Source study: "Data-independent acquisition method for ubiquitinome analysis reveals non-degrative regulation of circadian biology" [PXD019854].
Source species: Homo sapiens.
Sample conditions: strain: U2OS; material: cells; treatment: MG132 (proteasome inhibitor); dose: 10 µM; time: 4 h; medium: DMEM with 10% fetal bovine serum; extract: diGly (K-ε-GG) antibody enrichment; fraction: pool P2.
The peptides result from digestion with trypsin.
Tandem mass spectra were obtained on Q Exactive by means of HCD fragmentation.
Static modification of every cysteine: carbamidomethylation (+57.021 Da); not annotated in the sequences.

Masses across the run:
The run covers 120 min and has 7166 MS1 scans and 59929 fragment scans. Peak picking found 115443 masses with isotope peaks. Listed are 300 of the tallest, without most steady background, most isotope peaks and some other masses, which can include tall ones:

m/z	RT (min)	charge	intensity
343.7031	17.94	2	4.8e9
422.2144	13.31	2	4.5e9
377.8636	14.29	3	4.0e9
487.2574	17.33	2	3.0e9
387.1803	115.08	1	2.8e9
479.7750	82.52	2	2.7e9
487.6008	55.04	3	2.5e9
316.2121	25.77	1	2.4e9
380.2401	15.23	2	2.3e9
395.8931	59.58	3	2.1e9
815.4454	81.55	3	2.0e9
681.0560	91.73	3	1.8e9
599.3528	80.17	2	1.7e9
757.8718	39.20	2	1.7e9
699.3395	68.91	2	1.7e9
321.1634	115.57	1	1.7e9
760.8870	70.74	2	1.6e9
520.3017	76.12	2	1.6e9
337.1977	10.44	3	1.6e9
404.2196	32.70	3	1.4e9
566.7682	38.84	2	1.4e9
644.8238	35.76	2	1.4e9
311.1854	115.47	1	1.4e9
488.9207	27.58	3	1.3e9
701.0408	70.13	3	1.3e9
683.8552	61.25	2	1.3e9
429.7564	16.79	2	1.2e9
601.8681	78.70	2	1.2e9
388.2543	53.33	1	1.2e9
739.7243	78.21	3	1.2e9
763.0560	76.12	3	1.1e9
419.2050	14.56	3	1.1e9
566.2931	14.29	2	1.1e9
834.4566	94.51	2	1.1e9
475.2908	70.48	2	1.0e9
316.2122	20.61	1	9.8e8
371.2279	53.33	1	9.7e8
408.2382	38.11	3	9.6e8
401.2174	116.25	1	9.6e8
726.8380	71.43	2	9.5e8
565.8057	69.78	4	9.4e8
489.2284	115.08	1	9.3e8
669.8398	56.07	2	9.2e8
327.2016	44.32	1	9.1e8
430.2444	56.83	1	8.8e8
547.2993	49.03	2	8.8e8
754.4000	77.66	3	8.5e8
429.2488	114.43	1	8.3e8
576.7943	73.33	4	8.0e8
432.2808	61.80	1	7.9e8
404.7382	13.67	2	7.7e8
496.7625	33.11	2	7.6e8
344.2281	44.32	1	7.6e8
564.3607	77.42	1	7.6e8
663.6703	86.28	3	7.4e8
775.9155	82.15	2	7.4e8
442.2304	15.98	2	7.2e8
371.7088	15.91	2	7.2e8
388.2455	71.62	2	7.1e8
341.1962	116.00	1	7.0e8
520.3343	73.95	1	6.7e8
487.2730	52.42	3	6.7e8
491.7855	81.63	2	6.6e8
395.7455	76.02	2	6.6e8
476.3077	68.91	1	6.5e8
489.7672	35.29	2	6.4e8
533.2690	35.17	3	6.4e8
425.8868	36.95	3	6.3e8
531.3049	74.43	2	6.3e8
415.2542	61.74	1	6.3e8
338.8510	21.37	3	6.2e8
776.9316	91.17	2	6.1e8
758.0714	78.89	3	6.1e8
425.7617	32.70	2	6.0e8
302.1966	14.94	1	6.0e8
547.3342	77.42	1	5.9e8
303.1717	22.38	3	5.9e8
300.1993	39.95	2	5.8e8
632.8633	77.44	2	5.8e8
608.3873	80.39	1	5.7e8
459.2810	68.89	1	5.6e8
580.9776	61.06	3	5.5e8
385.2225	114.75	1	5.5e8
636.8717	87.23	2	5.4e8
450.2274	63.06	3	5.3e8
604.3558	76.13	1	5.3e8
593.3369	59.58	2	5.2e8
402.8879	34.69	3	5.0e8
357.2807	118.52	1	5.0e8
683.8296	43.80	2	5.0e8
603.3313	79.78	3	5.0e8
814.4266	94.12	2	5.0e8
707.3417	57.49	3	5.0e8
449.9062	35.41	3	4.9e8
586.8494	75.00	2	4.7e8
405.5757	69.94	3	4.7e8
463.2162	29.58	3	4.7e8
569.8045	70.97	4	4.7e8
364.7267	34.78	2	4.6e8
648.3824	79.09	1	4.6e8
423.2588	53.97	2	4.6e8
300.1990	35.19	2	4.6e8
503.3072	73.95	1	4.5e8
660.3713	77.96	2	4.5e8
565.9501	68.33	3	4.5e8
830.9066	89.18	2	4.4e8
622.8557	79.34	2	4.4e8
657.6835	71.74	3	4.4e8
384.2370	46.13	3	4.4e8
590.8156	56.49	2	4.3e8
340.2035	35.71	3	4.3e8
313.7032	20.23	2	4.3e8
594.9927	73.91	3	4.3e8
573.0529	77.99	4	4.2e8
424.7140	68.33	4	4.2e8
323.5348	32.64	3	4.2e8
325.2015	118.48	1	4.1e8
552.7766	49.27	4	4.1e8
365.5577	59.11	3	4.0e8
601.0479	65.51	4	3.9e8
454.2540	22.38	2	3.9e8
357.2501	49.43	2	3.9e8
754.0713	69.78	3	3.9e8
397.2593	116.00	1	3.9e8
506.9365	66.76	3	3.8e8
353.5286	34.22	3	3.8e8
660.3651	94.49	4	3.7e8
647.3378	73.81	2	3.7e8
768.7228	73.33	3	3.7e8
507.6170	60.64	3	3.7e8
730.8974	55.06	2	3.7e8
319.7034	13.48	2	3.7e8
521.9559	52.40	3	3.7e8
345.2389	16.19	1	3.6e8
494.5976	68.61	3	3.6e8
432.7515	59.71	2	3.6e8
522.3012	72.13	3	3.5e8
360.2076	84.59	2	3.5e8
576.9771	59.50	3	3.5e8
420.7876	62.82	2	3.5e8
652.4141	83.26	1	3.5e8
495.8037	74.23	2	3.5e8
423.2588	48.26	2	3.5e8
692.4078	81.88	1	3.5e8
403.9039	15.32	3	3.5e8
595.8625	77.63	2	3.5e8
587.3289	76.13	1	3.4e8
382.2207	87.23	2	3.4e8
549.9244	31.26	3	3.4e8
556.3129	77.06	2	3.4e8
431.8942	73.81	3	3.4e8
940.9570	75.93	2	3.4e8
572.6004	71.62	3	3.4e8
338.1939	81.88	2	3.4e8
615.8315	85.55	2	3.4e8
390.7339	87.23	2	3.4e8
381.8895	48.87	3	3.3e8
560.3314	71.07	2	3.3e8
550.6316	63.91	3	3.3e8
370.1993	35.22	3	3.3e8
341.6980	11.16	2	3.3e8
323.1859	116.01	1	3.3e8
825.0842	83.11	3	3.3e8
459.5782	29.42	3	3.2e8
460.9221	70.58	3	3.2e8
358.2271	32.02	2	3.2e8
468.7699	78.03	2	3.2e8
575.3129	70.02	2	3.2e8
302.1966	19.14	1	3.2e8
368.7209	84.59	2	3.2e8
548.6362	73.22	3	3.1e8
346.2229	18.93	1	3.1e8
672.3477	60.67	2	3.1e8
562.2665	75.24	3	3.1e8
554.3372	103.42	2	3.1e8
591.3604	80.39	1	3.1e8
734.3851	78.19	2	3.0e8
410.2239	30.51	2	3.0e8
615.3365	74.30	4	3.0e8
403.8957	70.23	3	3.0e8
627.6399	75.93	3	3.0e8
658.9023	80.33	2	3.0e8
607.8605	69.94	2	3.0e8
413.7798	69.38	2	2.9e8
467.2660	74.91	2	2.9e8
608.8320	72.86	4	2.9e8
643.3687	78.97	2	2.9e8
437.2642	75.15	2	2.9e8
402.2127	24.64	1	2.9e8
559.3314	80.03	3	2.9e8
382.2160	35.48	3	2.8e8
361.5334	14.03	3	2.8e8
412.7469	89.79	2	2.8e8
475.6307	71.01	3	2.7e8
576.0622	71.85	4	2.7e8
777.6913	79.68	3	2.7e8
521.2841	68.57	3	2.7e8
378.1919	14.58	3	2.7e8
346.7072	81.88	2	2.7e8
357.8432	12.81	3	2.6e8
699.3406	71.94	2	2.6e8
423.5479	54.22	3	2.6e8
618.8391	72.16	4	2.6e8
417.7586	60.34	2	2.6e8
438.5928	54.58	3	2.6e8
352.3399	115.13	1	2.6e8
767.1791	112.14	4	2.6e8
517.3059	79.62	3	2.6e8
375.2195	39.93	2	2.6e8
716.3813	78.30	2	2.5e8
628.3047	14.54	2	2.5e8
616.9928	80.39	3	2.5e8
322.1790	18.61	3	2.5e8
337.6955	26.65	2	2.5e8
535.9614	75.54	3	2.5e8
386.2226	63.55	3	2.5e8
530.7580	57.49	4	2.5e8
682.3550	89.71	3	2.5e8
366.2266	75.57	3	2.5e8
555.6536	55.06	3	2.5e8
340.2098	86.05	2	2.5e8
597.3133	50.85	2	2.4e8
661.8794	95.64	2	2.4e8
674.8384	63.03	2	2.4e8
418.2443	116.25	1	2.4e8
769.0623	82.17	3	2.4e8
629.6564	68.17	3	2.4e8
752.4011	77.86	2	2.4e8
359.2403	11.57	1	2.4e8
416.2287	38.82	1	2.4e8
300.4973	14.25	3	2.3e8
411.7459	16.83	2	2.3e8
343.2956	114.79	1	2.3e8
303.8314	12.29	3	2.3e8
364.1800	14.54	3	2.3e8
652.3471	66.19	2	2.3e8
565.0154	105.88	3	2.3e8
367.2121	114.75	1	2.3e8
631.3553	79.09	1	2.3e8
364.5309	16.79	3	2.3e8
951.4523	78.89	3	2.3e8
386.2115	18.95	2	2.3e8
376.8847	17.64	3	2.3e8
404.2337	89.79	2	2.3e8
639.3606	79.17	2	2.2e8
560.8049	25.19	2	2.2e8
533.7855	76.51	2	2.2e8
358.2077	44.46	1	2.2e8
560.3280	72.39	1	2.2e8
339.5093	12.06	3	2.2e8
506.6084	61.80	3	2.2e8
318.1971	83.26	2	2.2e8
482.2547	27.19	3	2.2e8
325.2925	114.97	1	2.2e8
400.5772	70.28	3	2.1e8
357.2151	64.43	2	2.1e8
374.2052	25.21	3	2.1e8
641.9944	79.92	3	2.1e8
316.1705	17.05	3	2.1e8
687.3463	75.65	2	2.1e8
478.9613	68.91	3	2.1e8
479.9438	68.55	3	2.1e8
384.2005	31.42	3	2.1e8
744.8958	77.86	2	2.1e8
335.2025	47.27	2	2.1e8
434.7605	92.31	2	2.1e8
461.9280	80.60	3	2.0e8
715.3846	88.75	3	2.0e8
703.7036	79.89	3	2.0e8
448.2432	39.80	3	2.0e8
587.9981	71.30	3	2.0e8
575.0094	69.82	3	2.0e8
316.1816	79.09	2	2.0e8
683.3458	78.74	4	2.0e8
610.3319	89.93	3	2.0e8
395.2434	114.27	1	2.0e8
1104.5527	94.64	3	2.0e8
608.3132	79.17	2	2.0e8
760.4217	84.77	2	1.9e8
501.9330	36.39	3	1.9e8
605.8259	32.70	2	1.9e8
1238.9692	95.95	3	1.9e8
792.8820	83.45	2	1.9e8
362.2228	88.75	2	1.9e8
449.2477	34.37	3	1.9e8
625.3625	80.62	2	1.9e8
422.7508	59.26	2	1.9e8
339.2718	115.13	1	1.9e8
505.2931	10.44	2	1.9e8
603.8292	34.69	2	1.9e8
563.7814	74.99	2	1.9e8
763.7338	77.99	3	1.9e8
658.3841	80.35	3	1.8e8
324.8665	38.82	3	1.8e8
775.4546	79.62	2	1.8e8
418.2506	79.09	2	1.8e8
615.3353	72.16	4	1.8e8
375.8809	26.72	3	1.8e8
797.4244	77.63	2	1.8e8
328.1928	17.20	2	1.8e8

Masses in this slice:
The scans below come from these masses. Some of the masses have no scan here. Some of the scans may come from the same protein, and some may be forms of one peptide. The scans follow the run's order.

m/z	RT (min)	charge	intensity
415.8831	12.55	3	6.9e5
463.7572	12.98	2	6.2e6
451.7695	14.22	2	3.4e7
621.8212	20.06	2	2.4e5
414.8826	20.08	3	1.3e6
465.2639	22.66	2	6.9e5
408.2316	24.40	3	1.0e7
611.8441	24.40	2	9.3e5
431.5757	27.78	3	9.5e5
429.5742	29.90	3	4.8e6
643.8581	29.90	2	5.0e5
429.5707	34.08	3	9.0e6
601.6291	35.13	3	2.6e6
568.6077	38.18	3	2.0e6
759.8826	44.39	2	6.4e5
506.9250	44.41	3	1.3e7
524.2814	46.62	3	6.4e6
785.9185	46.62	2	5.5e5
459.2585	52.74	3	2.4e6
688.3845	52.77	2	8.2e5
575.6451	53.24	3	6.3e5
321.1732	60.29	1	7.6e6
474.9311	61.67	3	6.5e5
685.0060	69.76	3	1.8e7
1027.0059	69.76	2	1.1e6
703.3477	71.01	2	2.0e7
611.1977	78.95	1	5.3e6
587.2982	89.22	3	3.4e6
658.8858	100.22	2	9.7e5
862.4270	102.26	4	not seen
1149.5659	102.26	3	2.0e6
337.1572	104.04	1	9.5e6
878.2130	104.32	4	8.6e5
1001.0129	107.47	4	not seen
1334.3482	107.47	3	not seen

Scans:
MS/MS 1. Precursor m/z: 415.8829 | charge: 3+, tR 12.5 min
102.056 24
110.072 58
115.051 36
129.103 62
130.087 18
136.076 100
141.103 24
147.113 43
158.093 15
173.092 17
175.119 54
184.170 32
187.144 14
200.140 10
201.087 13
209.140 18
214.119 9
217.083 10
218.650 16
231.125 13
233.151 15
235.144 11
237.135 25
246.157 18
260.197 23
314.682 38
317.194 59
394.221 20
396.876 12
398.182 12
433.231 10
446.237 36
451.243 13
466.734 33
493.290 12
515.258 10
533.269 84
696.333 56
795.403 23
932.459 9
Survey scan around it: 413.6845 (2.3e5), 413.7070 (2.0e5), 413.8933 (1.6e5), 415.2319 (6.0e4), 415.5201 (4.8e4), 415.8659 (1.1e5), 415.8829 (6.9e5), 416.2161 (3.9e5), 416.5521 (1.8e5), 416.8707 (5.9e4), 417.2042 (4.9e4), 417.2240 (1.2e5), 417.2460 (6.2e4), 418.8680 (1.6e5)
Fragment assignments:
- 175.119: y1 +R
- 246.157: y2 +A
- 317.194: y3 +A
- 446.237: y4 +E
- 533.269: y5 +S
- 696.333: y6 +Y
- 795.403: y7 +V
- 932.459: y8 +H
- 466.734: y8^2+
- 451.243: b3 +AK(+114.04)H
- 158.093: y1-17
- 515.258: y5-18
- 433.231: b3-18
- 173.092: int(EA-28)
- 201.087: int(EA)
- 209.140: int(HV-28)
- 217.083: int(SE)
- 237.135: int(HV)
- 102.056: immonium E
- 110.072: immonium H
- 136.076: immonium Y
First choice: AK(+114.04)HVYSEAAR
Probability correct: 99%
Not ruled out: none close
Protein: N-acetylgalactosamine kinase (GALK2, Q01415)

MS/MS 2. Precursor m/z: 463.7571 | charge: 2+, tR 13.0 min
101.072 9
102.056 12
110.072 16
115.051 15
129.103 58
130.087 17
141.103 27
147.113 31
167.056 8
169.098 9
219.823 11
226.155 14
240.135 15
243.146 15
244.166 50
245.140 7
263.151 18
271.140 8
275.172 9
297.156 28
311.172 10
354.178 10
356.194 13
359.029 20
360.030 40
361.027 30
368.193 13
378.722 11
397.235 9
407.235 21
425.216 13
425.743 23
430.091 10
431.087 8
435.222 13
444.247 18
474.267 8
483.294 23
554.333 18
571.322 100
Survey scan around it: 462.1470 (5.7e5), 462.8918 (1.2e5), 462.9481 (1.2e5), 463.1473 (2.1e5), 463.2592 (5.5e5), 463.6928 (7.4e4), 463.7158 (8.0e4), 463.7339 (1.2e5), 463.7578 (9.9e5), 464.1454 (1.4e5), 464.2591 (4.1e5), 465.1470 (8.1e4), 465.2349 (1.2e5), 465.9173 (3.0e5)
Fragment assignments:
- 147.113: y1 +K
- 275.172: y3 +GA
- 474.267: y5 +AQ
- 571.322: y6 +P
- 407.235: y7^2+ +K(+114.04)
- 356.194: b2 +(+42.01)-AK(+114.04)
- 129.103: y1-18
- 130.087: y1-17
- 297.156: int(PAQ)
- 354.178: int(PAQG)
- 425.216: int(PAQGA)
- 101.072: immonium Q
First choice: (+42.01)-AK(+114.04)PAQGAK
Probability correct: 99%
Not ruled out: none close
Protein: Annexin A6 (ANXA6, P08133)

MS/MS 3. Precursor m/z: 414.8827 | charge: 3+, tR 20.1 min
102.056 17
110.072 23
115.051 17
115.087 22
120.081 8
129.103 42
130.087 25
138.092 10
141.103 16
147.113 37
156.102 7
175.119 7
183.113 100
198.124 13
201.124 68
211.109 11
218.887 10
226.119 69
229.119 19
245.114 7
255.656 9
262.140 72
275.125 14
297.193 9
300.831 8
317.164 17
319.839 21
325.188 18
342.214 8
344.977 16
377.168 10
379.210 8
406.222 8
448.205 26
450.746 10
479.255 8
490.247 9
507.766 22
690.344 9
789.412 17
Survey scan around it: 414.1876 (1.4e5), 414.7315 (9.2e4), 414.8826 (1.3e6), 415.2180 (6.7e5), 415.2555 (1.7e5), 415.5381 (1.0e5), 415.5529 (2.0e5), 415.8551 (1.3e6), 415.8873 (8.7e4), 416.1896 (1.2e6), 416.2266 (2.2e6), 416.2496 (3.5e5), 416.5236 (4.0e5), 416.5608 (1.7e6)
Fragment assignments:
- 147.113: y1 +K
- 262.140: y2 +D
- 377.168: y3 +D
- 448.205: y4 +A
- 690.344: y5 +K(+114.04)
- 789.412: y6 +V
- 507.766: y8^2+ +PQ
- 229.119: b2 +EV
- 129.103: y1-18
- 130.087: y1-17
- 245.114: y2-17
- 211.109: b2-18
- 102.056: a1
- 201.124: a2
- 198.124: int(PQ-28)
- 226.119: int(PQ)
- 325.188: int(VPQ)
- 342.214: int(VK(+114.04))
First choice: EVPQVK(+114.04)ADDK
Probability correct: 99%
Not ruled out: none close
Protein: Nucleosome assembly protein 1-like 3 (NAP1L3, Q99457)

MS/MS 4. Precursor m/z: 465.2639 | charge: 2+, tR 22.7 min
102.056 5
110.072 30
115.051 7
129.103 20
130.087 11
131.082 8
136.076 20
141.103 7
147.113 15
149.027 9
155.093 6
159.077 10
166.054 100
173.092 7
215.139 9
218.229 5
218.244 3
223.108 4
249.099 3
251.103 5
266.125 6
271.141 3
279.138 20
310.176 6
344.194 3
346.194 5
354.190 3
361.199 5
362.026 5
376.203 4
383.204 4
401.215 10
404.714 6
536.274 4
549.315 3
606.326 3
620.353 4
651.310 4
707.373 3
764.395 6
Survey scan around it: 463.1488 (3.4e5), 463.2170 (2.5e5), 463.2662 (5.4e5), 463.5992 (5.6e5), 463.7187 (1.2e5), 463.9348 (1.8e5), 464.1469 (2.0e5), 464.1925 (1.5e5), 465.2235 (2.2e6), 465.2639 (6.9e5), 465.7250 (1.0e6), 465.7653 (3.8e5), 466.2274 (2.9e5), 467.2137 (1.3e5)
Fragment assignments:
- 147.113: y1 +K
- 310.176: y2 +Y
- 266.125: b2 +HQ
- 549.315: b5 +LVA
- 620.353: b6 +A
- 129.103: y1-18
- 130.087: y1-17
- 249.099: b2-17
- 361.199: b3-18
- 383.204: b7-18^2+
- 110.072: immonium H
- 136.076: immonium Y
First choice: HQLVAAYK
Probability correct: 98%
Not ruled out: none close
Protein: Annexin A6 (ANXA6, P08133)

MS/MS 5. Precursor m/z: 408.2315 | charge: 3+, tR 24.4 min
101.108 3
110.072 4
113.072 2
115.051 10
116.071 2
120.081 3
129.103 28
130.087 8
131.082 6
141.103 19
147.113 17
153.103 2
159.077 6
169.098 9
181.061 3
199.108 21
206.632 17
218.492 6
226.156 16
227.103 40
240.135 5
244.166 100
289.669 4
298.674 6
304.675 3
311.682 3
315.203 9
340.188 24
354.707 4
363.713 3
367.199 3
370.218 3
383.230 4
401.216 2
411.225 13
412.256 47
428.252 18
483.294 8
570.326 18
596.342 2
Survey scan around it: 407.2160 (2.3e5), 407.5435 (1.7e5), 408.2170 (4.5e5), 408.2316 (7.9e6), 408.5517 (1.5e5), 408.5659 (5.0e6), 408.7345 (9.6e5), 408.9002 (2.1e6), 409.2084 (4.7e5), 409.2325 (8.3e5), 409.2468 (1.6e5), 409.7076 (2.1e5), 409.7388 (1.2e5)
Fragment assignments:
- 147.113: y1 +K
- 244.166: y2 +P
- 315.203: y3 +A
- 412.256: y4 +P
- 206.632: y4^2+
- 483.294: y5 +A
- 570.326: y6 +S
- 227.103: b2 +PE
- 340.188: b3 +L
- 411.225: b4 +A
- 129.103: y1-18
- 130.087: y1-17
- 226.156: y2-18
- 199.108: a2
- 383.230: a4
- 131.082: int(SA-28)
- 141.103: int(AP-28)
- 159.077: int(SA)
- 169.098: int(AP)
- 240.135: int(APA)
- 401.216: int(AK(+114.04)S)
- 101.108: immonium K
First choice: PELAK(+114.04)SAPAPK
Probability correct: 99%
Not ruled out: none close
Protein: Histone H2B type 1-L (H2BC13, Q99880)

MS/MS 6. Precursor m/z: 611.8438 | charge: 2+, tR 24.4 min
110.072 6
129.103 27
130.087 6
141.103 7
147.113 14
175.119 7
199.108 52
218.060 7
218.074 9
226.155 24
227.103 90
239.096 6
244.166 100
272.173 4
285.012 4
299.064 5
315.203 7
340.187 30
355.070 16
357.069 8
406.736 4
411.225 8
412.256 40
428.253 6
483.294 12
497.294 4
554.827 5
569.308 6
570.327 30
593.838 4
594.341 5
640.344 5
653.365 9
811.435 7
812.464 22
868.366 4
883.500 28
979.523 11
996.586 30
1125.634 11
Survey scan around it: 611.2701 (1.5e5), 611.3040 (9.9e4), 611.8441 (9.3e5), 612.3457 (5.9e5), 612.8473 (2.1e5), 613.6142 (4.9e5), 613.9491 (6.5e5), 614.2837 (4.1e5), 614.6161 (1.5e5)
The same neutral mass as scan 5, at another charge and at about the same time. Shared peaks include scan 5's b3, b4, y1, y2, y3, y4, y5 and y6.
Fragment assignments:
- 147.113: y1 +K
- 244.166: y2 +P
- 315.203: y3 +A
- 412.256: y4 +P
- 483.294: y5 +A
- 570.327: y6 +S
- 812.464: y7 +K(+114.04)
- 406.736: y7^2+
- 883.500: y8 +A
- 996.586: y9 +L
- 1125.634: y10 +E
- 227.103: b2 +PE
- 340.187: b3 +L
- 411.225: b4 +A
- 653.365: b5 +K(+114.04)
- 811.435: b7 +SA
- 979.523: b9 +PA
- 129.103: y1-18
- 130.087: y1-17
- 226.155: y2-18
- 199.108: a2
First choice: PELAK(+114.04)SAPAPK
Probability correct: 99%
Not ruled out: none close
Protein: Histone H2B type 1-L (H2BC13, Q99880)

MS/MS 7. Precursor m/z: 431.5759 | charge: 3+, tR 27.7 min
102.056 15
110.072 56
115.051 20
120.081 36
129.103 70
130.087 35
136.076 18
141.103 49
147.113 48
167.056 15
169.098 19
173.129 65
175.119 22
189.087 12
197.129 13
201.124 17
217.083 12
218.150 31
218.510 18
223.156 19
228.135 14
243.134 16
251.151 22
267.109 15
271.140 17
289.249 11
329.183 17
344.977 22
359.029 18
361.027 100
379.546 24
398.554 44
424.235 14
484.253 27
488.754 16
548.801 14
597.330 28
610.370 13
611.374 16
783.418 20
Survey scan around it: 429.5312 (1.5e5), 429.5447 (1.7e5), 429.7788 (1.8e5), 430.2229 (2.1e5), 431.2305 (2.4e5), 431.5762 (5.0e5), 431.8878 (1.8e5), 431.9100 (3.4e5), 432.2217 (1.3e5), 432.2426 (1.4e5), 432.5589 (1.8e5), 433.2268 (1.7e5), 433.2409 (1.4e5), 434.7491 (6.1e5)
Fragment assignments:
- 147.113: y1 +K
- 218.150: y2 +A
- 484.253: y4 +HE
- 783.418: y6 +WI
- 548.801: y8^2+ +AK(+114.04)
- 398.554: y9^3+ +P
- 197.129: b2 +VP
- 129.103: y1-18
- 130.087: y1-17
- 201.124: y2-17
- 329.183: y3-18
- 102.056: immonium E
- 110.072: immonium H
First choice: VPAK(+114.04)WIHEAK
Probability correct: 99%
Not ruled out: none close
Protein: Nuclear pore complex protein Nup98-Nup96 (NUP98, P52948)

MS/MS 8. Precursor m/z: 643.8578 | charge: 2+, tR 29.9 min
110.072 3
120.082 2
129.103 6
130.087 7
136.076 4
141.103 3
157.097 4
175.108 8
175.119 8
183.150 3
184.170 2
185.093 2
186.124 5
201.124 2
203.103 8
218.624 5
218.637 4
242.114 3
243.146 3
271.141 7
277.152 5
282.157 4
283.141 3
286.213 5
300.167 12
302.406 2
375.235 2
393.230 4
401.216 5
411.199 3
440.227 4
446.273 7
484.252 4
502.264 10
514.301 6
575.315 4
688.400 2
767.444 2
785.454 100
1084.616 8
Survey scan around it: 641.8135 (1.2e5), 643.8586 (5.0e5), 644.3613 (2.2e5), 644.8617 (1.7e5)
Fragment assignments:
- 175.119: y1 +R
- 375.235: y3 +SI
- 446.273: y4 +A
- 575.315: y5 +E
- 688.400: y6 +I
- 785.454: y7 +P
- 393.230: y7^2+
- 514.301: y8^2+ +K(+114.04)
- 1084.616: y9 +G
- 203.103: b2 +TT
- 502.264: b4 +GK(+114.04)
- 767.444: y7-18
- 185.093: b2-18
- 242.114: b3-18
- 484.252: b4-18
- 175.108: a2
- 201.124: int(SI)
- 300.167: int(GK(+114.04))
- 401.216: int(TGK(+114.04))
First choice: TTGK(+114.04)PIEASIR
Probability correct: 99%
Not ruled out: none close
Protein: Annexin A6 (ANXA6, P08133)

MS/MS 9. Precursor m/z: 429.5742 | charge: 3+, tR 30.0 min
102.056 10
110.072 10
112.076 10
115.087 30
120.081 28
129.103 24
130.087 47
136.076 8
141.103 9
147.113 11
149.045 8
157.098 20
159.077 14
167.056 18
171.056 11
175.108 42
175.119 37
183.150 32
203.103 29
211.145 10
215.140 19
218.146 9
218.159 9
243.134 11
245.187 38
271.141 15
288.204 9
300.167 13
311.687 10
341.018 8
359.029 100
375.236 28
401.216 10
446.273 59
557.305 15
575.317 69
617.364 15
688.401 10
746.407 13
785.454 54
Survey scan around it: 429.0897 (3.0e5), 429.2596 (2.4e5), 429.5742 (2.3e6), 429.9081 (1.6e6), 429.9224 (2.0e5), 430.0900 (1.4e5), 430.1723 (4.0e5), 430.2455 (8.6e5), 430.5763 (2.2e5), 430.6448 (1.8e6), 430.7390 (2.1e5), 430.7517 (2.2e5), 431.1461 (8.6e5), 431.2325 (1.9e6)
The same neutral mass as scan 8, at another charge and at about the same time. Recurring here: that scan's b2, y1, y3, y4, y5, y6 and y7.
Fragment assignments:
- 175.119: y1 +R
- 288.204: y2 +I
- 375.236: y3 +S
- 446.273: y4 +A
- 575.317: y5 +E
- 688.401: y6 +I
- 785.454: y7 +P
- 203.103: b2 +TT
- 557.305: y5-18
- 175.108: a2
- 401.216: int(TGK(+114.04))
- 102.056: immonium E
First choice: TTGK(+114.04)PIEASIR
Probability correct: 99%
Not ruled out: none close
Protein: Annexin A6 (ANXA6, P08133)

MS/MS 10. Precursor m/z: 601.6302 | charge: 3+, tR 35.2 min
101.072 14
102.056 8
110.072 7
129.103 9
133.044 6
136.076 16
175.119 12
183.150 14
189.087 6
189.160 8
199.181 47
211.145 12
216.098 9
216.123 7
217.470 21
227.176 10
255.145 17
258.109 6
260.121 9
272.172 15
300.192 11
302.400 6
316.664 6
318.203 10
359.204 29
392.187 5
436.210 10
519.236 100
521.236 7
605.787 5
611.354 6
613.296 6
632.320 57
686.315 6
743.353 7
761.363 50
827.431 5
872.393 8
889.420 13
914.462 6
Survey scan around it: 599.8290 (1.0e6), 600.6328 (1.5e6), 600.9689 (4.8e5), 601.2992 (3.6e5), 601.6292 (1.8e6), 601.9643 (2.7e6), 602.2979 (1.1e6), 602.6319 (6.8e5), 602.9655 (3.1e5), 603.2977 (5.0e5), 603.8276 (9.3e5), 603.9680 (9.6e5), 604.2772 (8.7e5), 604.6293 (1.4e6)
Fragment assignments:
- 175.119: y1 +R
- 272.172: y2 +P
- 359.204: y3 +S
- 519.236: y4 +C
- 260.121: y4^2+
- 632.320: y5 +I
- 316.664: y5^2+
- 761.363: y6 +E
- 889.420: y7 +Q
- 211.145: b2 +LP
- 611.354: b5 +SK(+114.04)A
- 827.431: b7 +DT
- 914.462: b8 +S
- 255.145: y2-17
- 743.353: y6-18
- 872.393: y7-17
- 436.210: y7-18^2+
- 183.150: a2
- 189.087: int(TS)
- 216.098: int(SQ)
- 258.109: int(QE)
- 613.296: int(PSK(+114.04)AD)
- 101.072: immonium Q
- 102.056: immonium E
- 133.044: immonium C(cam)
First choice: LPSK(+114.04)ADTSQEICSPR
Probability correct: 99%
Not ruled out: none close
Protein: Nuclear pore complex protein Nup98-Nup96 (NUP98, P52948)

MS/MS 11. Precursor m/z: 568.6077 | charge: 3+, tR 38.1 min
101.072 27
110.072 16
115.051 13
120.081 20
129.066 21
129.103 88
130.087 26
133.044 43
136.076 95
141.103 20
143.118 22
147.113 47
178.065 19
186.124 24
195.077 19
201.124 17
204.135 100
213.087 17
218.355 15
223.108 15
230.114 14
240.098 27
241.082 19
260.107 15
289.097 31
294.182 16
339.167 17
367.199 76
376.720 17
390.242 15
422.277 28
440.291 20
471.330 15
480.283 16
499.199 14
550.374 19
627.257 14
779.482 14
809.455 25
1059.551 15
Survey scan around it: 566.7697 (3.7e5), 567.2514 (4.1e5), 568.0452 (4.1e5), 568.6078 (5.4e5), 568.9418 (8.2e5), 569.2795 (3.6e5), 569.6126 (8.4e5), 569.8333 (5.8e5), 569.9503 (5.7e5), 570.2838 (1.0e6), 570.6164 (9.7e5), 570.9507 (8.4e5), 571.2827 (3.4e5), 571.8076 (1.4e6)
Fragment assignments:
- 147.113: y1 +K
- 204.135: y2 +G
- 367.199: y3 +Y
- 480.283: y4 +L
- 809.455: y6 +K(+114.04)S
- 1059.551: y8 +SY
- 129.103: y1-18
- 130.087: y1-17
- 186.124: y2-18
- 240.098: b2-18
- 241.082: b2-17
- 339.167: b3-18
- 499.199: b4-18
- 627.257: b5-18
- 101.072: a1
- 230.114: a2
- 201.124: int(SL)
- 260.107: int(VC)
- 289.097: int(CQ)
- 133.044: immonium C(cam)
- 136.076: immonium Y
First choice: QEVCQSYK(+114.04)SLYGK
Probability correct: 99%
Not ruled out: none close
Protein: Annexin A6 (ANXA6, P08133)

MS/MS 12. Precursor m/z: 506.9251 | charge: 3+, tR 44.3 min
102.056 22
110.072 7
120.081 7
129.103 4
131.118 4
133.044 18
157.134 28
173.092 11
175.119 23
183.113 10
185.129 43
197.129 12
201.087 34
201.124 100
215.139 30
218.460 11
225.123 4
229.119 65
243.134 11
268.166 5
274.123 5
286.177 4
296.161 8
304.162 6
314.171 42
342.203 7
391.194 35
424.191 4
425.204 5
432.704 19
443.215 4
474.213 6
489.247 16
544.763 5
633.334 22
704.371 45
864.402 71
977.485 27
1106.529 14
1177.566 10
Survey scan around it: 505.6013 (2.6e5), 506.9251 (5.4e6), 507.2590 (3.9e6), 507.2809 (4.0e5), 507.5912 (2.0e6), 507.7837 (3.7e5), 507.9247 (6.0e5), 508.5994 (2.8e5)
Fragment assignments:
- 175.119: y1 +R
- 304.162: y2 +E
- 391.194: y3 +S
- 633.334: y4 +K(+114.04)
- 704.371: y5 +A
- 864.402: y6 +C
- 432.704: y6^2+
- 977.485: y7 +I
- 489.247: y7^2+
- 1106.529: y8 +E
- 1177.566: y9 +A
- 229.119: b2 +VE
- 342.203: b3 +L
- 424.191: y6-17^2+
- 544.763: y8-18^2+
- 201.124: a2
- 157.134: int(LA-28)
- 173.092: int(AE-28)
- 185.129: int(LA)
- 201.087: int(AE)
- 215.139: int(EL-28)
- 225.123: int(EL-18)
- 243.134: int(EL)
- 274.123: int(IC)
- 296.161: int(ELA-18)
- 314.171: int(ELA)
- 443.215: int(ELAE)
- 474.213: int(CAK(+114.04))
- 102.056: immonium E
- 133.044: immonium C(cam)
First choice: VELAEICAK(+114.04)SER
Probability correct: 99%
Not ruled out: none close
Protein: N-acetylgalactosamine kinase (GALK2, Q01415)

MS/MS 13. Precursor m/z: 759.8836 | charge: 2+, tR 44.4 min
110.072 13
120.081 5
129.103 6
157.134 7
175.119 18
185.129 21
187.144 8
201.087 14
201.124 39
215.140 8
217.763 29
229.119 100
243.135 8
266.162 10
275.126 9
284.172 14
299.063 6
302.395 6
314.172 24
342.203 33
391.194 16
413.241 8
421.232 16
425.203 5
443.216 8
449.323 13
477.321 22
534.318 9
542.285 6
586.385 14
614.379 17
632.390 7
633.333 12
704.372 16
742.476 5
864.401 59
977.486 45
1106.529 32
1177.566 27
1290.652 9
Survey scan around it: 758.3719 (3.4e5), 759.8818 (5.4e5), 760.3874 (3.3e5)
Same neutral mass as scan 12, in a different charge state and at about the same time. The peaks in common include scan 12's y1, y3, y4, y5, y6, y7, y8 and y9.
Fragment assignments:
- 175.119: y1 +R
- 391.194: y3 +SE
- 633.333: y4 +K(+114.04)
- 704.372: y5 +A
- 864.401: y6 +C
- 977.486: y7 +I
- 1106.529: y8 +E
- 1177.566: y9 +A
- 1290.652: y10 +L
- 229.119: b2 +VE
- 342.203: b3 +L
- 413.241: b4 +A
- 542.285: b5 +E
- 201.124: a2
- 157.134: int(LA-28)
- 185.129: int(LA)
- 201.087: int(AE)
- 215.140: int(EL-28)
- 243.135: int(EL)
- 314.172: int(ELA)
- 443.216: int(ELAE)
First choice: VELAEICAK(+114.04)SER
Probability correct: 99%
Not ruled out: none close
Protein: N-acetylgalactosamine kinase (GALK2, Q01415)

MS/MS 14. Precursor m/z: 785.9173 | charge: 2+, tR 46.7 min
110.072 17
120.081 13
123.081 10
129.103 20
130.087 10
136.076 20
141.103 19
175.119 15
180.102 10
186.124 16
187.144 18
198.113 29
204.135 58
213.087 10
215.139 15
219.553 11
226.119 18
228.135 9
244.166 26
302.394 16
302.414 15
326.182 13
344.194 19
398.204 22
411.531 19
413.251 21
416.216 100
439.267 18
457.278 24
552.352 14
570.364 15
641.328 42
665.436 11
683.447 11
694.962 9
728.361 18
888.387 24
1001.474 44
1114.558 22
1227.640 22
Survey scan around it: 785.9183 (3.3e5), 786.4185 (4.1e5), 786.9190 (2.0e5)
Fragment assignments:
- 204.135: y2 +GK
- 416.216: y4 +PD
- 641.328: y6 +PQ
- 728.361: y7 +S
- 888.387: y8 +C
- 1001.474: y9 +L
- 1114.558: y10 +L
- 1227.640: y11 +L
- 344.194: b2 +K(+114.04)T
- 457.278: b3 +L
- 570.364: b4 +L
- 683.447: b5 +L
- 129.103: y1-18
- 130.087: y1-17
- 186.124: y2-18
- 398.204: y4-18
- 326.182: b2-18
- 439.267: b3-18
- 552.352: b4-18
- 665.436: b5-18
- 187.144: int(TL-28)
- 213.087: int(PD)
- 215.139: int(TL)
- 226.119: int(PQ)
First choice: K(+114.04)TLLLCSPQPDGK
Probability correct: 99%
Not ruled out: none close
Protein: tRNA-splicing endonuclease subunit Sen34 (TSEN34, Q9BSV6)

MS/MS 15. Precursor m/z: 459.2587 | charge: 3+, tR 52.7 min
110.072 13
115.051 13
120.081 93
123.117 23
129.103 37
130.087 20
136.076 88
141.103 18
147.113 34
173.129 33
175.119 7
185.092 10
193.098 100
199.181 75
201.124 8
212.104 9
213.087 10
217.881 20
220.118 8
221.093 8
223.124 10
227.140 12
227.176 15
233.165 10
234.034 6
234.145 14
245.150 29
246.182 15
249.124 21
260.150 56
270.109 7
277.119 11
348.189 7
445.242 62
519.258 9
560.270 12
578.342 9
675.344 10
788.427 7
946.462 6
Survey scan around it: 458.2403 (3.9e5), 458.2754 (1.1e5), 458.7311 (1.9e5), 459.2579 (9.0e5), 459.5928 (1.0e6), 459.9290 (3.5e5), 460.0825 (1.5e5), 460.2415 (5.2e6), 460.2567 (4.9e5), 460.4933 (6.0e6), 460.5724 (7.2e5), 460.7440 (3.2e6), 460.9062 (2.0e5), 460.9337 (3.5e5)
Fragment assignments:
- 147.113: y1 +K
- 246.182: y2 +V
- 173.129: y3^2+ +V
- 578.342: y10^2+
- 221.093: b2 +GY
- 129.103: y1-18
- 130.087: y1-17
- 193.098: a2
- 270.109: int(PDG)
- 136.076: immonium Y
First choice: GYPDGVK(+114.04)SIVVK
Probability correct: 90%
Not ruled out: none close
Protein: Transducin-like enhancer protein 6 (TLE6, Q9H808)

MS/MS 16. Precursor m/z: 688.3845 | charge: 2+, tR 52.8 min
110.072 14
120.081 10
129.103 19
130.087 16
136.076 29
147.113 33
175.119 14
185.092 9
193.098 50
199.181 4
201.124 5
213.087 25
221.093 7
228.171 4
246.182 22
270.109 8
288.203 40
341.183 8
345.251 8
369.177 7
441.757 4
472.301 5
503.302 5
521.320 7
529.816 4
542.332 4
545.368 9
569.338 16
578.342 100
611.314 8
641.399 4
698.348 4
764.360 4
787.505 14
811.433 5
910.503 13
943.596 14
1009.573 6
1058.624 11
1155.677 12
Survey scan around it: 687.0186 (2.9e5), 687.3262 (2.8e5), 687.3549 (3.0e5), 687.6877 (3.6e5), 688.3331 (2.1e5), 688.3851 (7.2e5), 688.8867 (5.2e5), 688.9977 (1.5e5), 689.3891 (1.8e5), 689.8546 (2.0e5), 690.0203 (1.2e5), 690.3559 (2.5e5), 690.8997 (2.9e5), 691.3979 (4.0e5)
Same neutral mass as scan 15, in a different charge state and at about the same time. Recurring here: scan 15's b2, y1, y2 and y10^2+.
Fragment assignments:
- 147.113: y1 +K
- 246.182: y2 +V
- 345.251: y3 +V
- 545.368: y5 +SI
- 787.505: y6 +K(+114.04)
- 943.596: y8 +GV
- 472.301: y8^2+
- 1058.624: y9 +D
- 529.816: y9^2+
- 1155.677: y10 +P
- 578.342: y10^2+
- 221.093: b2 +GY
- 129.103: y1-18
- 130.087: y1-17
- 228.171: y2-18
- 569.338: y10-18^2+
- 193.098: a2
- 185.092: int(PD-28)
- 201.124: int(SI)
- 213.087: int(PD)
- 270.109: int(PDG)
- 369.177: int(PDGV)
- 542.332: int(VK(+114.04)SI)
- 611.314: int(PDGVK(+114.04))
- 698.348: int(PDGVK(+114.04)S)
- 136.076: immonium Y
First choice: GYPDGVK(+114.04)SIVVK
Probability correct: 99%
Not ruled out: none close
Protein: Transducin-like enhancer protein 6 (TLE6, Q9H808)

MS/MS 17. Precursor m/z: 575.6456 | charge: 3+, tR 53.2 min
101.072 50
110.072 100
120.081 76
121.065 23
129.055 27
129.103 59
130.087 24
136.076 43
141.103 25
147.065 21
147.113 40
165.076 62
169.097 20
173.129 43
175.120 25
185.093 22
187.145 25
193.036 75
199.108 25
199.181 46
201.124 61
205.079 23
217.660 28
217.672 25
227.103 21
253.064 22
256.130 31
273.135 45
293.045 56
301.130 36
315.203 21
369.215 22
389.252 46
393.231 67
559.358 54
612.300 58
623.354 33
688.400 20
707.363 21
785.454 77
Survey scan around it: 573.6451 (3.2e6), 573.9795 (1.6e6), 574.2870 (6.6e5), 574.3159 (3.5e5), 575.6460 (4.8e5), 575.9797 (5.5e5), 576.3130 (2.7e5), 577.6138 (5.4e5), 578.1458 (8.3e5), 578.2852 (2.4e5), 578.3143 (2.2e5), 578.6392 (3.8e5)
Fragment assignments:
- 147.113: y1 +K
- 389.252: y2 +K(+114.04)
- 559.358: y4 +GL
- 688.400: y5 +E
- 785.454: y6 +P
- 393.231: y6^2+
- 185.093: b2 +SP
- 256.130: b3 +A
- 369.215: b4 +L
- 612.300: b6 +QD
- 129.103: y1-18
- 130.087: y1-17
- 101.072: immonium Q
First choice: SPALQDLSQPEGLK(+114.04)K
Probability correct: 99%
Not ruled out: none close
Protein: Methionine synthase (MTR, Q99707)

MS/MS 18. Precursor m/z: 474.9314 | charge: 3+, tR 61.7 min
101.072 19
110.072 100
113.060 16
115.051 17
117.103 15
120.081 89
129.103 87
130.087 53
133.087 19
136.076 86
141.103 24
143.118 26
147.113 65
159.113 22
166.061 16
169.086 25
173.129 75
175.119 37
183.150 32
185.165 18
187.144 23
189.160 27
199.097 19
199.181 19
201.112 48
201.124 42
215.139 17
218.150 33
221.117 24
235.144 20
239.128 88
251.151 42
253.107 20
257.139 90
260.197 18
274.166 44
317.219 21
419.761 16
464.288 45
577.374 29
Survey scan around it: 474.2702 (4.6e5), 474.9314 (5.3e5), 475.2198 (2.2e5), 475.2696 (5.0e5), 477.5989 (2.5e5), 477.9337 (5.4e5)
Fragment assignments:
- 147.113: y1 +K
- 260.197: y2 +L
- 317.219: y3 +G
- 159.113: y3^2+
- 464.288: y4 +F
- 577.374: y5 +I
- 129.103: y1-18
- 130.087: y1-17
- 120.081: immonium F
First choice: VCK(+114.04)ASSVIFGLK
Probability correct: 90%
Not ruled out: none close
Protein: Integrin-linked kinase-associated serine/threonine phosphatase 2C (ILKAP, Q9H0C8)

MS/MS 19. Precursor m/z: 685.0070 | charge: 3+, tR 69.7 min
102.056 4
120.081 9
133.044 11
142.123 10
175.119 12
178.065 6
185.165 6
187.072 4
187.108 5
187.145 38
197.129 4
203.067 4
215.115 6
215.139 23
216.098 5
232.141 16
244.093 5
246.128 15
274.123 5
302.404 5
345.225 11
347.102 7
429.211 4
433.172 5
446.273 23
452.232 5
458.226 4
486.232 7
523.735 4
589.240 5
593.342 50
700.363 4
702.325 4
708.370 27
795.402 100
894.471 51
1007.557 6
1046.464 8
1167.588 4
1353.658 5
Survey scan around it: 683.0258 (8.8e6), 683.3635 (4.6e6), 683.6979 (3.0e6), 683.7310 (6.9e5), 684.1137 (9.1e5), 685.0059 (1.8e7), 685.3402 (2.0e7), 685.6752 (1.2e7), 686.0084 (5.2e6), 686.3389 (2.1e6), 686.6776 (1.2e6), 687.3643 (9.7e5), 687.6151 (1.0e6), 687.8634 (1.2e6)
Fragment assignments:
- 175.119: y1 +R
- 232.141: y2 +G
- 345.225: y3 +I
- 446.273: y4 +T
- 593.342: y5 +F
- 708.370: y6 +D
- 795.402: y7 +S
- 894.471: y8 +V
- 1007.557: y9 +I
- 1167.588: y10 +C
- 1353.658: y12 +GE
- 215.139: b2 +IT
- 458.226: b4 +NE
- 700.363: b5 +K(+114.04)
- 1046.464: b8 +GEC
- 523.735: b8^2+
- 215.115: y2-17
- 197.129: b2-18
- 187.145: a2
- 187.072: int(GE)
- 187.108: int(VS)
- 203.067: int(SD)
- 216.098: int(TN)
- 244.093: int(NE)
- 246.128: int(CI-28)
- 274.123: int(CI)
- 347.102: int(GEC)
- 429.211: int(EK(+114.04)G)
- 486.232: int(NEK(+114.04))
- 589.240: int(K(+114.04)GEC)
- 102.056: immonium E
- 120.081: immonium F
- 133.044: immonium C(cam)
First choice: ITNEK(+114.04)GECIVSDFTIGR
Probability correct: 99%
Not ruled out: none close
Protein: Nuclear pore complex protein Nup98-Nup96 (NUP98, P52948)

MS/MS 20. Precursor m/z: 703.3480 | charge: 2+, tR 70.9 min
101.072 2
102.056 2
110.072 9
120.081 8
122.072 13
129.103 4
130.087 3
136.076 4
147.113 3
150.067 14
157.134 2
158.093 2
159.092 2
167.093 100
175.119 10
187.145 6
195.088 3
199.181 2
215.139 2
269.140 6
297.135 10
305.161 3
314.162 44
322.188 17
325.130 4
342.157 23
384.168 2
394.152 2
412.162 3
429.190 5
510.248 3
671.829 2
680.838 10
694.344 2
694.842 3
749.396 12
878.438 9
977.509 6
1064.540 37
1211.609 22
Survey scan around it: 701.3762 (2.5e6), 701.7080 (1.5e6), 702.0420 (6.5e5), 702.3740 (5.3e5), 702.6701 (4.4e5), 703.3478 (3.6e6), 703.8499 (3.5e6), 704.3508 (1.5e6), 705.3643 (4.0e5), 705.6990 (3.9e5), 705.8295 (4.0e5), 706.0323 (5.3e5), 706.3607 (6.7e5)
Fragment assignments: no ion series assigned
First choice: unidentified

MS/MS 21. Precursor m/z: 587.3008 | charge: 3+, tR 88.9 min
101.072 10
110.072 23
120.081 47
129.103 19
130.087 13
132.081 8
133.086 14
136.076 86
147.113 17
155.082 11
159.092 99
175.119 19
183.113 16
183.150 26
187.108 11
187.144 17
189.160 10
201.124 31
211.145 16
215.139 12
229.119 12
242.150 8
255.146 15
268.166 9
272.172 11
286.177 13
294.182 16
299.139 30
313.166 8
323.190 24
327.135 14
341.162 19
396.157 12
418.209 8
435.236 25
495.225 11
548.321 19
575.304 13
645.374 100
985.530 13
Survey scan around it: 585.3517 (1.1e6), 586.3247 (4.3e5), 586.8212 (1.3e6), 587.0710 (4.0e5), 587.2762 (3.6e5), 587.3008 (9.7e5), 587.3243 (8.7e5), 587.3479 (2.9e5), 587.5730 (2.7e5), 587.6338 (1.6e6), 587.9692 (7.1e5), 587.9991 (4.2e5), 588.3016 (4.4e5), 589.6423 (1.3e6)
Fragment assignments:
- 175.119: y1 +R
- 272.172: y2 +P
- 435.236: y3 +Y
- 548.321: y4 +I
- 645.374: y5 +P
- 323.190: y5^2+
- 985.530: y8 +PGW
- 327.135: b2 +YY
- 255.146: y2-17
- 418.209: y3-17
- 396.157: b3-18
- 495.225: b4-18
- 299.139: a2
- 155.082: int(PG)
- 183.150: int(PI-28)
- 187.108: int(SV)
- 211.145: int(PI)
- 268.166: int(SVV-18)
- 286.177: int(SVV)
- 341.162: int(PGW)
- 136.076: immonium Y
- 159.092: immonium W
First choice: YYSVVYPGWPIYPR
Probability correct: 99%
Not ruled out: none close
Protein: Glioma pathogenesis-related protein 1 (GLIPR1, P48060)

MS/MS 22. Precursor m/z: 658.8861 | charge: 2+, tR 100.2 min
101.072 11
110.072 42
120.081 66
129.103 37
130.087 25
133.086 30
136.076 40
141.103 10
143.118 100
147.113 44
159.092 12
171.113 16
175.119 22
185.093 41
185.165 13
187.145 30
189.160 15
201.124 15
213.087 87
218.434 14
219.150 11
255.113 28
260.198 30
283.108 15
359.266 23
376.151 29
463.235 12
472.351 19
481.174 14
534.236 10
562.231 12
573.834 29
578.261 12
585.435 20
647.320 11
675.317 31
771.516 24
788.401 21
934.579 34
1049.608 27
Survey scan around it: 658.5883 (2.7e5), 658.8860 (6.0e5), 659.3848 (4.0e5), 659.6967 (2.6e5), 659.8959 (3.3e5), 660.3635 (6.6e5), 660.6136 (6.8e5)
Fragment assignments:
- 147.113: y1 +K
- 260.198: y2 +L
- 359.266: y3 +V
- 472.351: y4 +I
- 585.435: y5 +L
- 771.516: y6 +W
- 934.579: y7 +Y
- 1049.608: y8 +D
- 573.834: y9^2+ +P
- 171.113: b2 +GI
- 129.103: y1-18
- 130.087: y1-17
- 143.118: a2
- 185.093: int(PD-28)
- 213.087: int(PD)
- 376.151: int(PDY)
- 463.235: int(YWL)
- 562.231: int(PDYW)
- 578.261: int(DYWL)
- 675.317: int(PDYWL)
- 788.401: int(PDYWLI)
- 136.076: immonium Y
- 159.092: immonium W
First choice: GIPDYWLIVLK
Probability correct: 99%
Not ruled out: none close
Protein: Nucleosome assembly protein 1-like 3 (NAP1L3, Q99457)

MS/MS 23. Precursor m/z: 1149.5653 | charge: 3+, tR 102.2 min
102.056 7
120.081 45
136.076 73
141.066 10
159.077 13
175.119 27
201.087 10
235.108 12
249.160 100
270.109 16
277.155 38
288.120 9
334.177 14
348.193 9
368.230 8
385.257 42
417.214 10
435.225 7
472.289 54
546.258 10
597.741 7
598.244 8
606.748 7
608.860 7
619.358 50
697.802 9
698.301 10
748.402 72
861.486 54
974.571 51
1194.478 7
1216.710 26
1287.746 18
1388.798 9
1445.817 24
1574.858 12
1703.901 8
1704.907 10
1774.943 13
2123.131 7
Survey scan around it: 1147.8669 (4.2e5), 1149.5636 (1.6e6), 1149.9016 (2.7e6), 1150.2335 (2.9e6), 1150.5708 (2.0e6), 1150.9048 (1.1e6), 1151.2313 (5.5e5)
Fragment assignments:
- 175.119: y1 +R
- 385.257: y3 +PL
- 472.289: y4 +S
- 619.358: y5 +F
- 748.402: y6 +E
- 861.486: y7 +I
- 974.571: y8 +L
- 1216.710: y9 +K(+114.04)
- 608.860: y9^2+
- 1287.746: y10 +A
- 1388.798: y11 +T
- 1445.817: y12 +G
- 1574.858: y13 +E
- 1703.901: y14 +E
- 1774.943: y15 +A
- 277.155: b2 +YI
- 334.177: b3 +G
- 435.225: b4 +T
- 368.230: y3-17
- 417.214: b4-18
- 546.258: b5-18
- 1194.478: b12-18
- 249.160: a2
- 141.066: int(GT-18)
- 159.077: int(GT)
- 201.087: int(AE)
- 235.108: int(SF)
- 270.109: int(GTE-18)
- 288.120: int(GTE)
- 348.193: int(ISF)
- 102.056: immonium E
- 120.081: immonium F
- 136.076: immonium Y
- 1704.907: y14 isotope
First choice: YIGTEGGGM(+15.99)DQSISFLAEEGTAK(+114.04)LIEFSPLR
Probability correct: 99%
Not ruled out: none close
Protein: N-acetylgalactosamine kinase (GALK2, Q01415)

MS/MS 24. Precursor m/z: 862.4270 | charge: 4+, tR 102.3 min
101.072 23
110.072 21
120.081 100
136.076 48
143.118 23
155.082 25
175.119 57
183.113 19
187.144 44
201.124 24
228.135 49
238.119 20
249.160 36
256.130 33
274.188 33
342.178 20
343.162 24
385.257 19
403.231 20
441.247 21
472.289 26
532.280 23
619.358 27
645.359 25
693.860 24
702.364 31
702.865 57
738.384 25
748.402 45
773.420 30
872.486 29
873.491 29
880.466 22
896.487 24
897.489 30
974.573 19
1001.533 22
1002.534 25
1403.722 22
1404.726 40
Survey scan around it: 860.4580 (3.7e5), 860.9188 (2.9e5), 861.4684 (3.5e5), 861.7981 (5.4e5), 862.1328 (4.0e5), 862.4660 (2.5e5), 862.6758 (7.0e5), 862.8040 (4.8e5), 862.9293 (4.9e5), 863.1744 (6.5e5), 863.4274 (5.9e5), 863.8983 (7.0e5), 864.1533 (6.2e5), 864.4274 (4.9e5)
Same neutral mass as scan 23, in a different charge state and at about the same time. Recurring here: scan 23's y1, y3, y4, y5, y6 and y8.
Fragment assignments:
- 175.119: y1 +R
- 385.257: y3 +PL
- 472.289: y4 +S
- 619.358: y5 +F
- 748.402: y6 +E
- 974.573: y8 +LI
- 228.135: y4-17^2+
- 249.160: a2
- 101.072: immonium Q
- 120.081: immonium F
- 136.076: immonium Y
First choice: YIGTEGGGM(+15.99)DQSISFLAEEGTAK(+114.04)LIEFSPLR
Probability correct: 60%
Not ruled out: none close
Protein: N-acetylgalactosamine kinase (GALK2, Q01415), if the peptide is right
Probable second peptide in the scan: INNVIDNLIVAPGTFEVQIEEVR/3 at m/z 861.46, with y2 274.188, b3 342.178, y3 403.231, b4 441.247, y5 645.359, y6 773.420, y7 872.486, b8 896.487, y8 1001.533, y12 1403.722

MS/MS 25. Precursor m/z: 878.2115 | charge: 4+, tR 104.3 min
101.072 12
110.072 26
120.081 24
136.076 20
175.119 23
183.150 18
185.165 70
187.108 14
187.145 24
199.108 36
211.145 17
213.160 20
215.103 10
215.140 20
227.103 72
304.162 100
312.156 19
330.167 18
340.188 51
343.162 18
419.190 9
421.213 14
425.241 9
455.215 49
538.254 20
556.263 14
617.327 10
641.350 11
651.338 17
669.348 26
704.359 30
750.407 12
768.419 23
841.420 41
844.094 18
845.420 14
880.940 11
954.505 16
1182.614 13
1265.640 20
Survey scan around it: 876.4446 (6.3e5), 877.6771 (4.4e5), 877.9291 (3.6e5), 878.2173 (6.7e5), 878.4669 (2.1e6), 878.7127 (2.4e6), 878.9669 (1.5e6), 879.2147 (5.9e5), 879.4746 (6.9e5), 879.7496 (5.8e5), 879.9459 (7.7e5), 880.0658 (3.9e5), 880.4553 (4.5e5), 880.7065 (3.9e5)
Fragment assignments:
- 175.119: y1 +R
- 304.162: y2 +E
- 419.190: y3 +D
- 617.327: y5 +VV
- 704.359: y6 +S
- 841.420: y7 +H
- 421.213: y7^2+
- 954.505: y8 +I
- 1182.614: y10 +DI
- 641.350: y11^2+ +V
- 845.420: y14^2+ +YNM
- 880.940: y15^2+ +A
- 1265.640: y21^2+
- 844.094: y21^3+
- 213.160: b2 +LV
- 768.419: b7
- 750.407: b7-18
- 185.165: a2
- 183.150: int(PL-28)
- 187.108: int(SV)
- 187.145: int(TI-28)
- 199.108: int(PE-28)
- 211.145: int(PL)
- 215.103: int(VD)
- 215.140: int(TI)
- 227.103: int(PE)
- 312.156: int(LDT-18)
- 330.167: int(LDT)
- 340.188: int(PEL)
- 455.215: int(PELD)
- 556.263: int(PELDT)
- 669.348: int(PELDTI)
- 110.072: immonium H
- 136.076: immonium Y
First choice: LVPELDTIVPLESTK(+114.04)AYNMVDIIHSVVDER
Probability correct: 90%
Not ruled out: none close
Protein: Propionyl-CoA carboxylase beta chain, mitochondrial (PCCB, P05166)

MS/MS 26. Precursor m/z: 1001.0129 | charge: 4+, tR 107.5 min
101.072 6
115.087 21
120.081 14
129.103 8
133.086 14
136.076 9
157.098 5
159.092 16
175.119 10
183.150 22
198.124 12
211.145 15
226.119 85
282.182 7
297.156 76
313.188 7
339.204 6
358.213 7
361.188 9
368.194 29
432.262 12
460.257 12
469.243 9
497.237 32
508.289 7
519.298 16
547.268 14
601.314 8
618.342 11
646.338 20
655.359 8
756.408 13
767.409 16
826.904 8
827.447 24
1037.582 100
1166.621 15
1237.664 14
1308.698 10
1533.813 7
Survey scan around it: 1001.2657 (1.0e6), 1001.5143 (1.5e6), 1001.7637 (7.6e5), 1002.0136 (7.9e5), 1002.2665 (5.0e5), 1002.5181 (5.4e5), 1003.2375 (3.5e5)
Fragment assignments:
- 175.119: y1 +R
- 508.289: y4 +YGL
- 655.359: y5 +F
- 756.408: y6 +T
- 827.447: y7 +A
- 1037.582: y9 +PI
- 519.298: y9^2+
- 1166.621: y10 +E
- 1237.664: y11 +A
- 1308.698: y12 +A
- 1533.813: y14 +PQ
- 767.409: y14^2+
- 157.098: b2 +GV
- 313.188: b4 +VG
- 460.257: b5 +F
- 646.338: b6 +W
- 129.103: a2
- 432.262: a5
- 618.342: a6
- 183.150: int(PI-28)
- 198.124: int(PQ-28)
- 211.145: int(PI)
- 226.119: int(PQ)
- 282.182: int(PIA)
- 297.156: int(PAQ)
- 339.204: int(AAVP)
- 368.194: int(PQAA)
- 497.237: int(PQAAE)
- 101.072: immonium Q
- 120.081: immonium F
- 136.076: immonium Y
- 159.092: immonium W
First choice: GVVGFWPAQSIQDDIHLYAEAAVPQAAEPIATFYGLR
Probability correct: 90%
Not ruled out: none close
Protein: Methionine synthase (MTR, Q99707)

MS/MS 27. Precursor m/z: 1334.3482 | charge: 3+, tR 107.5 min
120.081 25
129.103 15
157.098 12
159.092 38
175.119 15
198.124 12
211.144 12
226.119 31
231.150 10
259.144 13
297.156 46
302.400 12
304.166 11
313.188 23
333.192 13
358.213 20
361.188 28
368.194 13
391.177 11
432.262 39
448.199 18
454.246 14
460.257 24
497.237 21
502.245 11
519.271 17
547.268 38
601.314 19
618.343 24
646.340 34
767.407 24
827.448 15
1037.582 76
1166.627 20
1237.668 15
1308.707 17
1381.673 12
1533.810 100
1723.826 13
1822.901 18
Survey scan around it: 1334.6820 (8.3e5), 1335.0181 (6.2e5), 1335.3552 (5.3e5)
Same neutral mass as scan 26, in a different charge state and at about the same time. Shared peaks include that scan's y1, y7, y9, y10, y11, y12, y14 and y14^2+.
Fragment assignments:
- 175.119: y1 +R
- 827.448: y7
- 1037.582: y9 +PI
- 1166.627: y10 +E
- 1237.668: y11 +A
- 1308.707: y12 +A
- 1533.810: y14 +PQ
- 767.407: y14^2+
- 157.098: b2 +GV
- 313.188: b4 +VG
- 460.257: b5 +F
- 646.340: b6 +W
- 129.103: a2
- 432.262: a5
- 618.343: a6
- 198.124: int(PQ-28)
- 211.144: int(PI)
- 226.119: int(PQ)
- 297.156: int(PAQ)
- 304.166: int(VGF)
- 368.194: int(PQAA)
- 391.177: int(GFW)
- 497.237: int(PQAAE)
- 502.245: int(FWPA)
- 120.081: immonium F
- 159.092: immonium W
First choice: GVVGFWPAQSIQDDIHLYAEAAVPQAAEPIATFYGLR
Probability correct: 90%
Not ruled out: none close
Protein: Methionine synthase (MTR, Q99707)

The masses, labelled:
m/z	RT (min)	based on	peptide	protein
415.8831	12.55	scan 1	AK(+114.04)HVYSEAAR	GALK2
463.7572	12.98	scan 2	(+42.01)-AK(+114.04)PAQGAK	ANXA6
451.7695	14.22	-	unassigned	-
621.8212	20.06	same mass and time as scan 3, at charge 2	EVPQVK(+114.04)ADDK	NAP1L3
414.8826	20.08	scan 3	EVPQVK(+114.04)ADDK	NAP1L3
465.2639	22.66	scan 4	HQLVAAYK	ANXA6
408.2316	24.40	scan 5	PELAK(+114.04)SAPAPK	H2BC13
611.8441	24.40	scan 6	PELAK(+114.04)SAPAPK	H2BC13
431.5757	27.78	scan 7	VPAK(+114.04)WIHEAK	NUP98
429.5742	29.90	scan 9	TTGK(+114.04)PIEASIR	ANXA6
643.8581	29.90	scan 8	TTGK(+114.04)PIEASIR	ANXA6
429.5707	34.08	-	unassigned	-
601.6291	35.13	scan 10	LPSK(+114.04)ADTSQEICSPR	NUP98
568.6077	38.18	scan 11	QEVCQSYK(+114.04)SLYGK	ANXA6
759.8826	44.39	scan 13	VELAEICAK(+114.04)SER	GALK2
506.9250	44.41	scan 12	VELAEICAK(+114.04)SER	GALK2
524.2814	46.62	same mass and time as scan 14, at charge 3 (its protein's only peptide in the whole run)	K(+114.04)TLLLCSPQPDGK	TSEN34 (rests on one peptide)
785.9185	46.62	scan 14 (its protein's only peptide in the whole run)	K(+114.04)TLLLCSPQPDGK	TSEN34 (rests on one peptide)
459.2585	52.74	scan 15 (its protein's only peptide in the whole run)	GYPDGVK(+114.04)SIVVK	TLE6 (rests on one peptide)
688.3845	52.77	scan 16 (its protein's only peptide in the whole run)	GYPDGVK(+114.04)SIVVK	TLE6 (rests on one peptide)
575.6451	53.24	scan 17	SPALQDLSQPEGLK(+114.04)K	MTR
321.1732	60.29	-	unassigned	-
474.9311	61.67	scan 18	VCK(+114.04)ASSVIFGLK	ILKAP
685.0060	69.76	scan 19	ITNEK(+114.04)GECIVSDFTIGR	NUP98
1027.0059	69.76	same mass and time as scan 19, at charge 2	ITNEK(+114.04)GECIVSDFTIGR	NUP98
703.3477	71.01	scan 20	unassigned	-
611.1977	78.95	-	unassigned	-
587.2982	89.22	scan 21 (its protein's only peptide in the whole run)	YYSVVYPGWPIYPR	GLIPR1 (rests on one peptide)
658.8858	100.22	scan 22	GIPDYWLIVLK	NAP1L3
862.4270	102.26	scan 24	YIGTEGGGM(+15.99)DQSISFLAEEGTAK(+114.04)LIEFSPLR (uncertain)	GALK2, if the peptide is right
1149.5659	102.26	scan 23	YIGTEGGGM(+15.99)DQSISFLAEEGTAK(+114.04)LIEFSPLR	GALK2
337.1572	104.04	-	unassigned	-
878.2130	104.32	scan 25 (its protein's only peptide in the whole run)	LVPELDTIVPLESTK(+114.04)AYNMVDIIHSVVDER	PCCB (rests on one peptide)
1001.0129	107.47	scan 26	GVVGFWPAQSIQDDIHLYAEAAVPQAAEPIATFYGLR	MTR
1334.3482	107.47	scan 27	GVVGFWPAQSIQDDIHLYAEAAVPQAAEPIATFYGLR	MTR

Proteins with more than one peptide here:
- Scans 1, 12, 13 and 23: 3 peptides of N-acetylgalactosamine kinase (GALK2, Q01415). These scans cover residues 169-211 and 332-341 of its 458 residues. Scan 24 may belong here too.
- Scans 2, 4, 8, 9 and 11: 4 peptides of Annexin A6 (ANXA6, P08133). These scans cover residues 2-9, 56-68, 128-135 and 221-231 of its 673 residues.
- Scans 3 and 22: 2 peptides of Nucleosome assembly protein 1-like 3 (NAP1L3, Q99457). These scans cover residues 254-263 and 310-320 of its 506 residues.
- Scans 7, 10 and 19: 3 peptides of Nuclear pore complex protein Nup98-Nup96 (NUP98, P52948). These scans cover residues 753-769, 1016-1030 and 1611-1620 of its 1817 residues.
- Scans 17, 26 and 27: 2 peptides of Methionine synthase (MTR, Q99707). These scans cover residues 2-16 and 1030-1066 of its 1265 residues.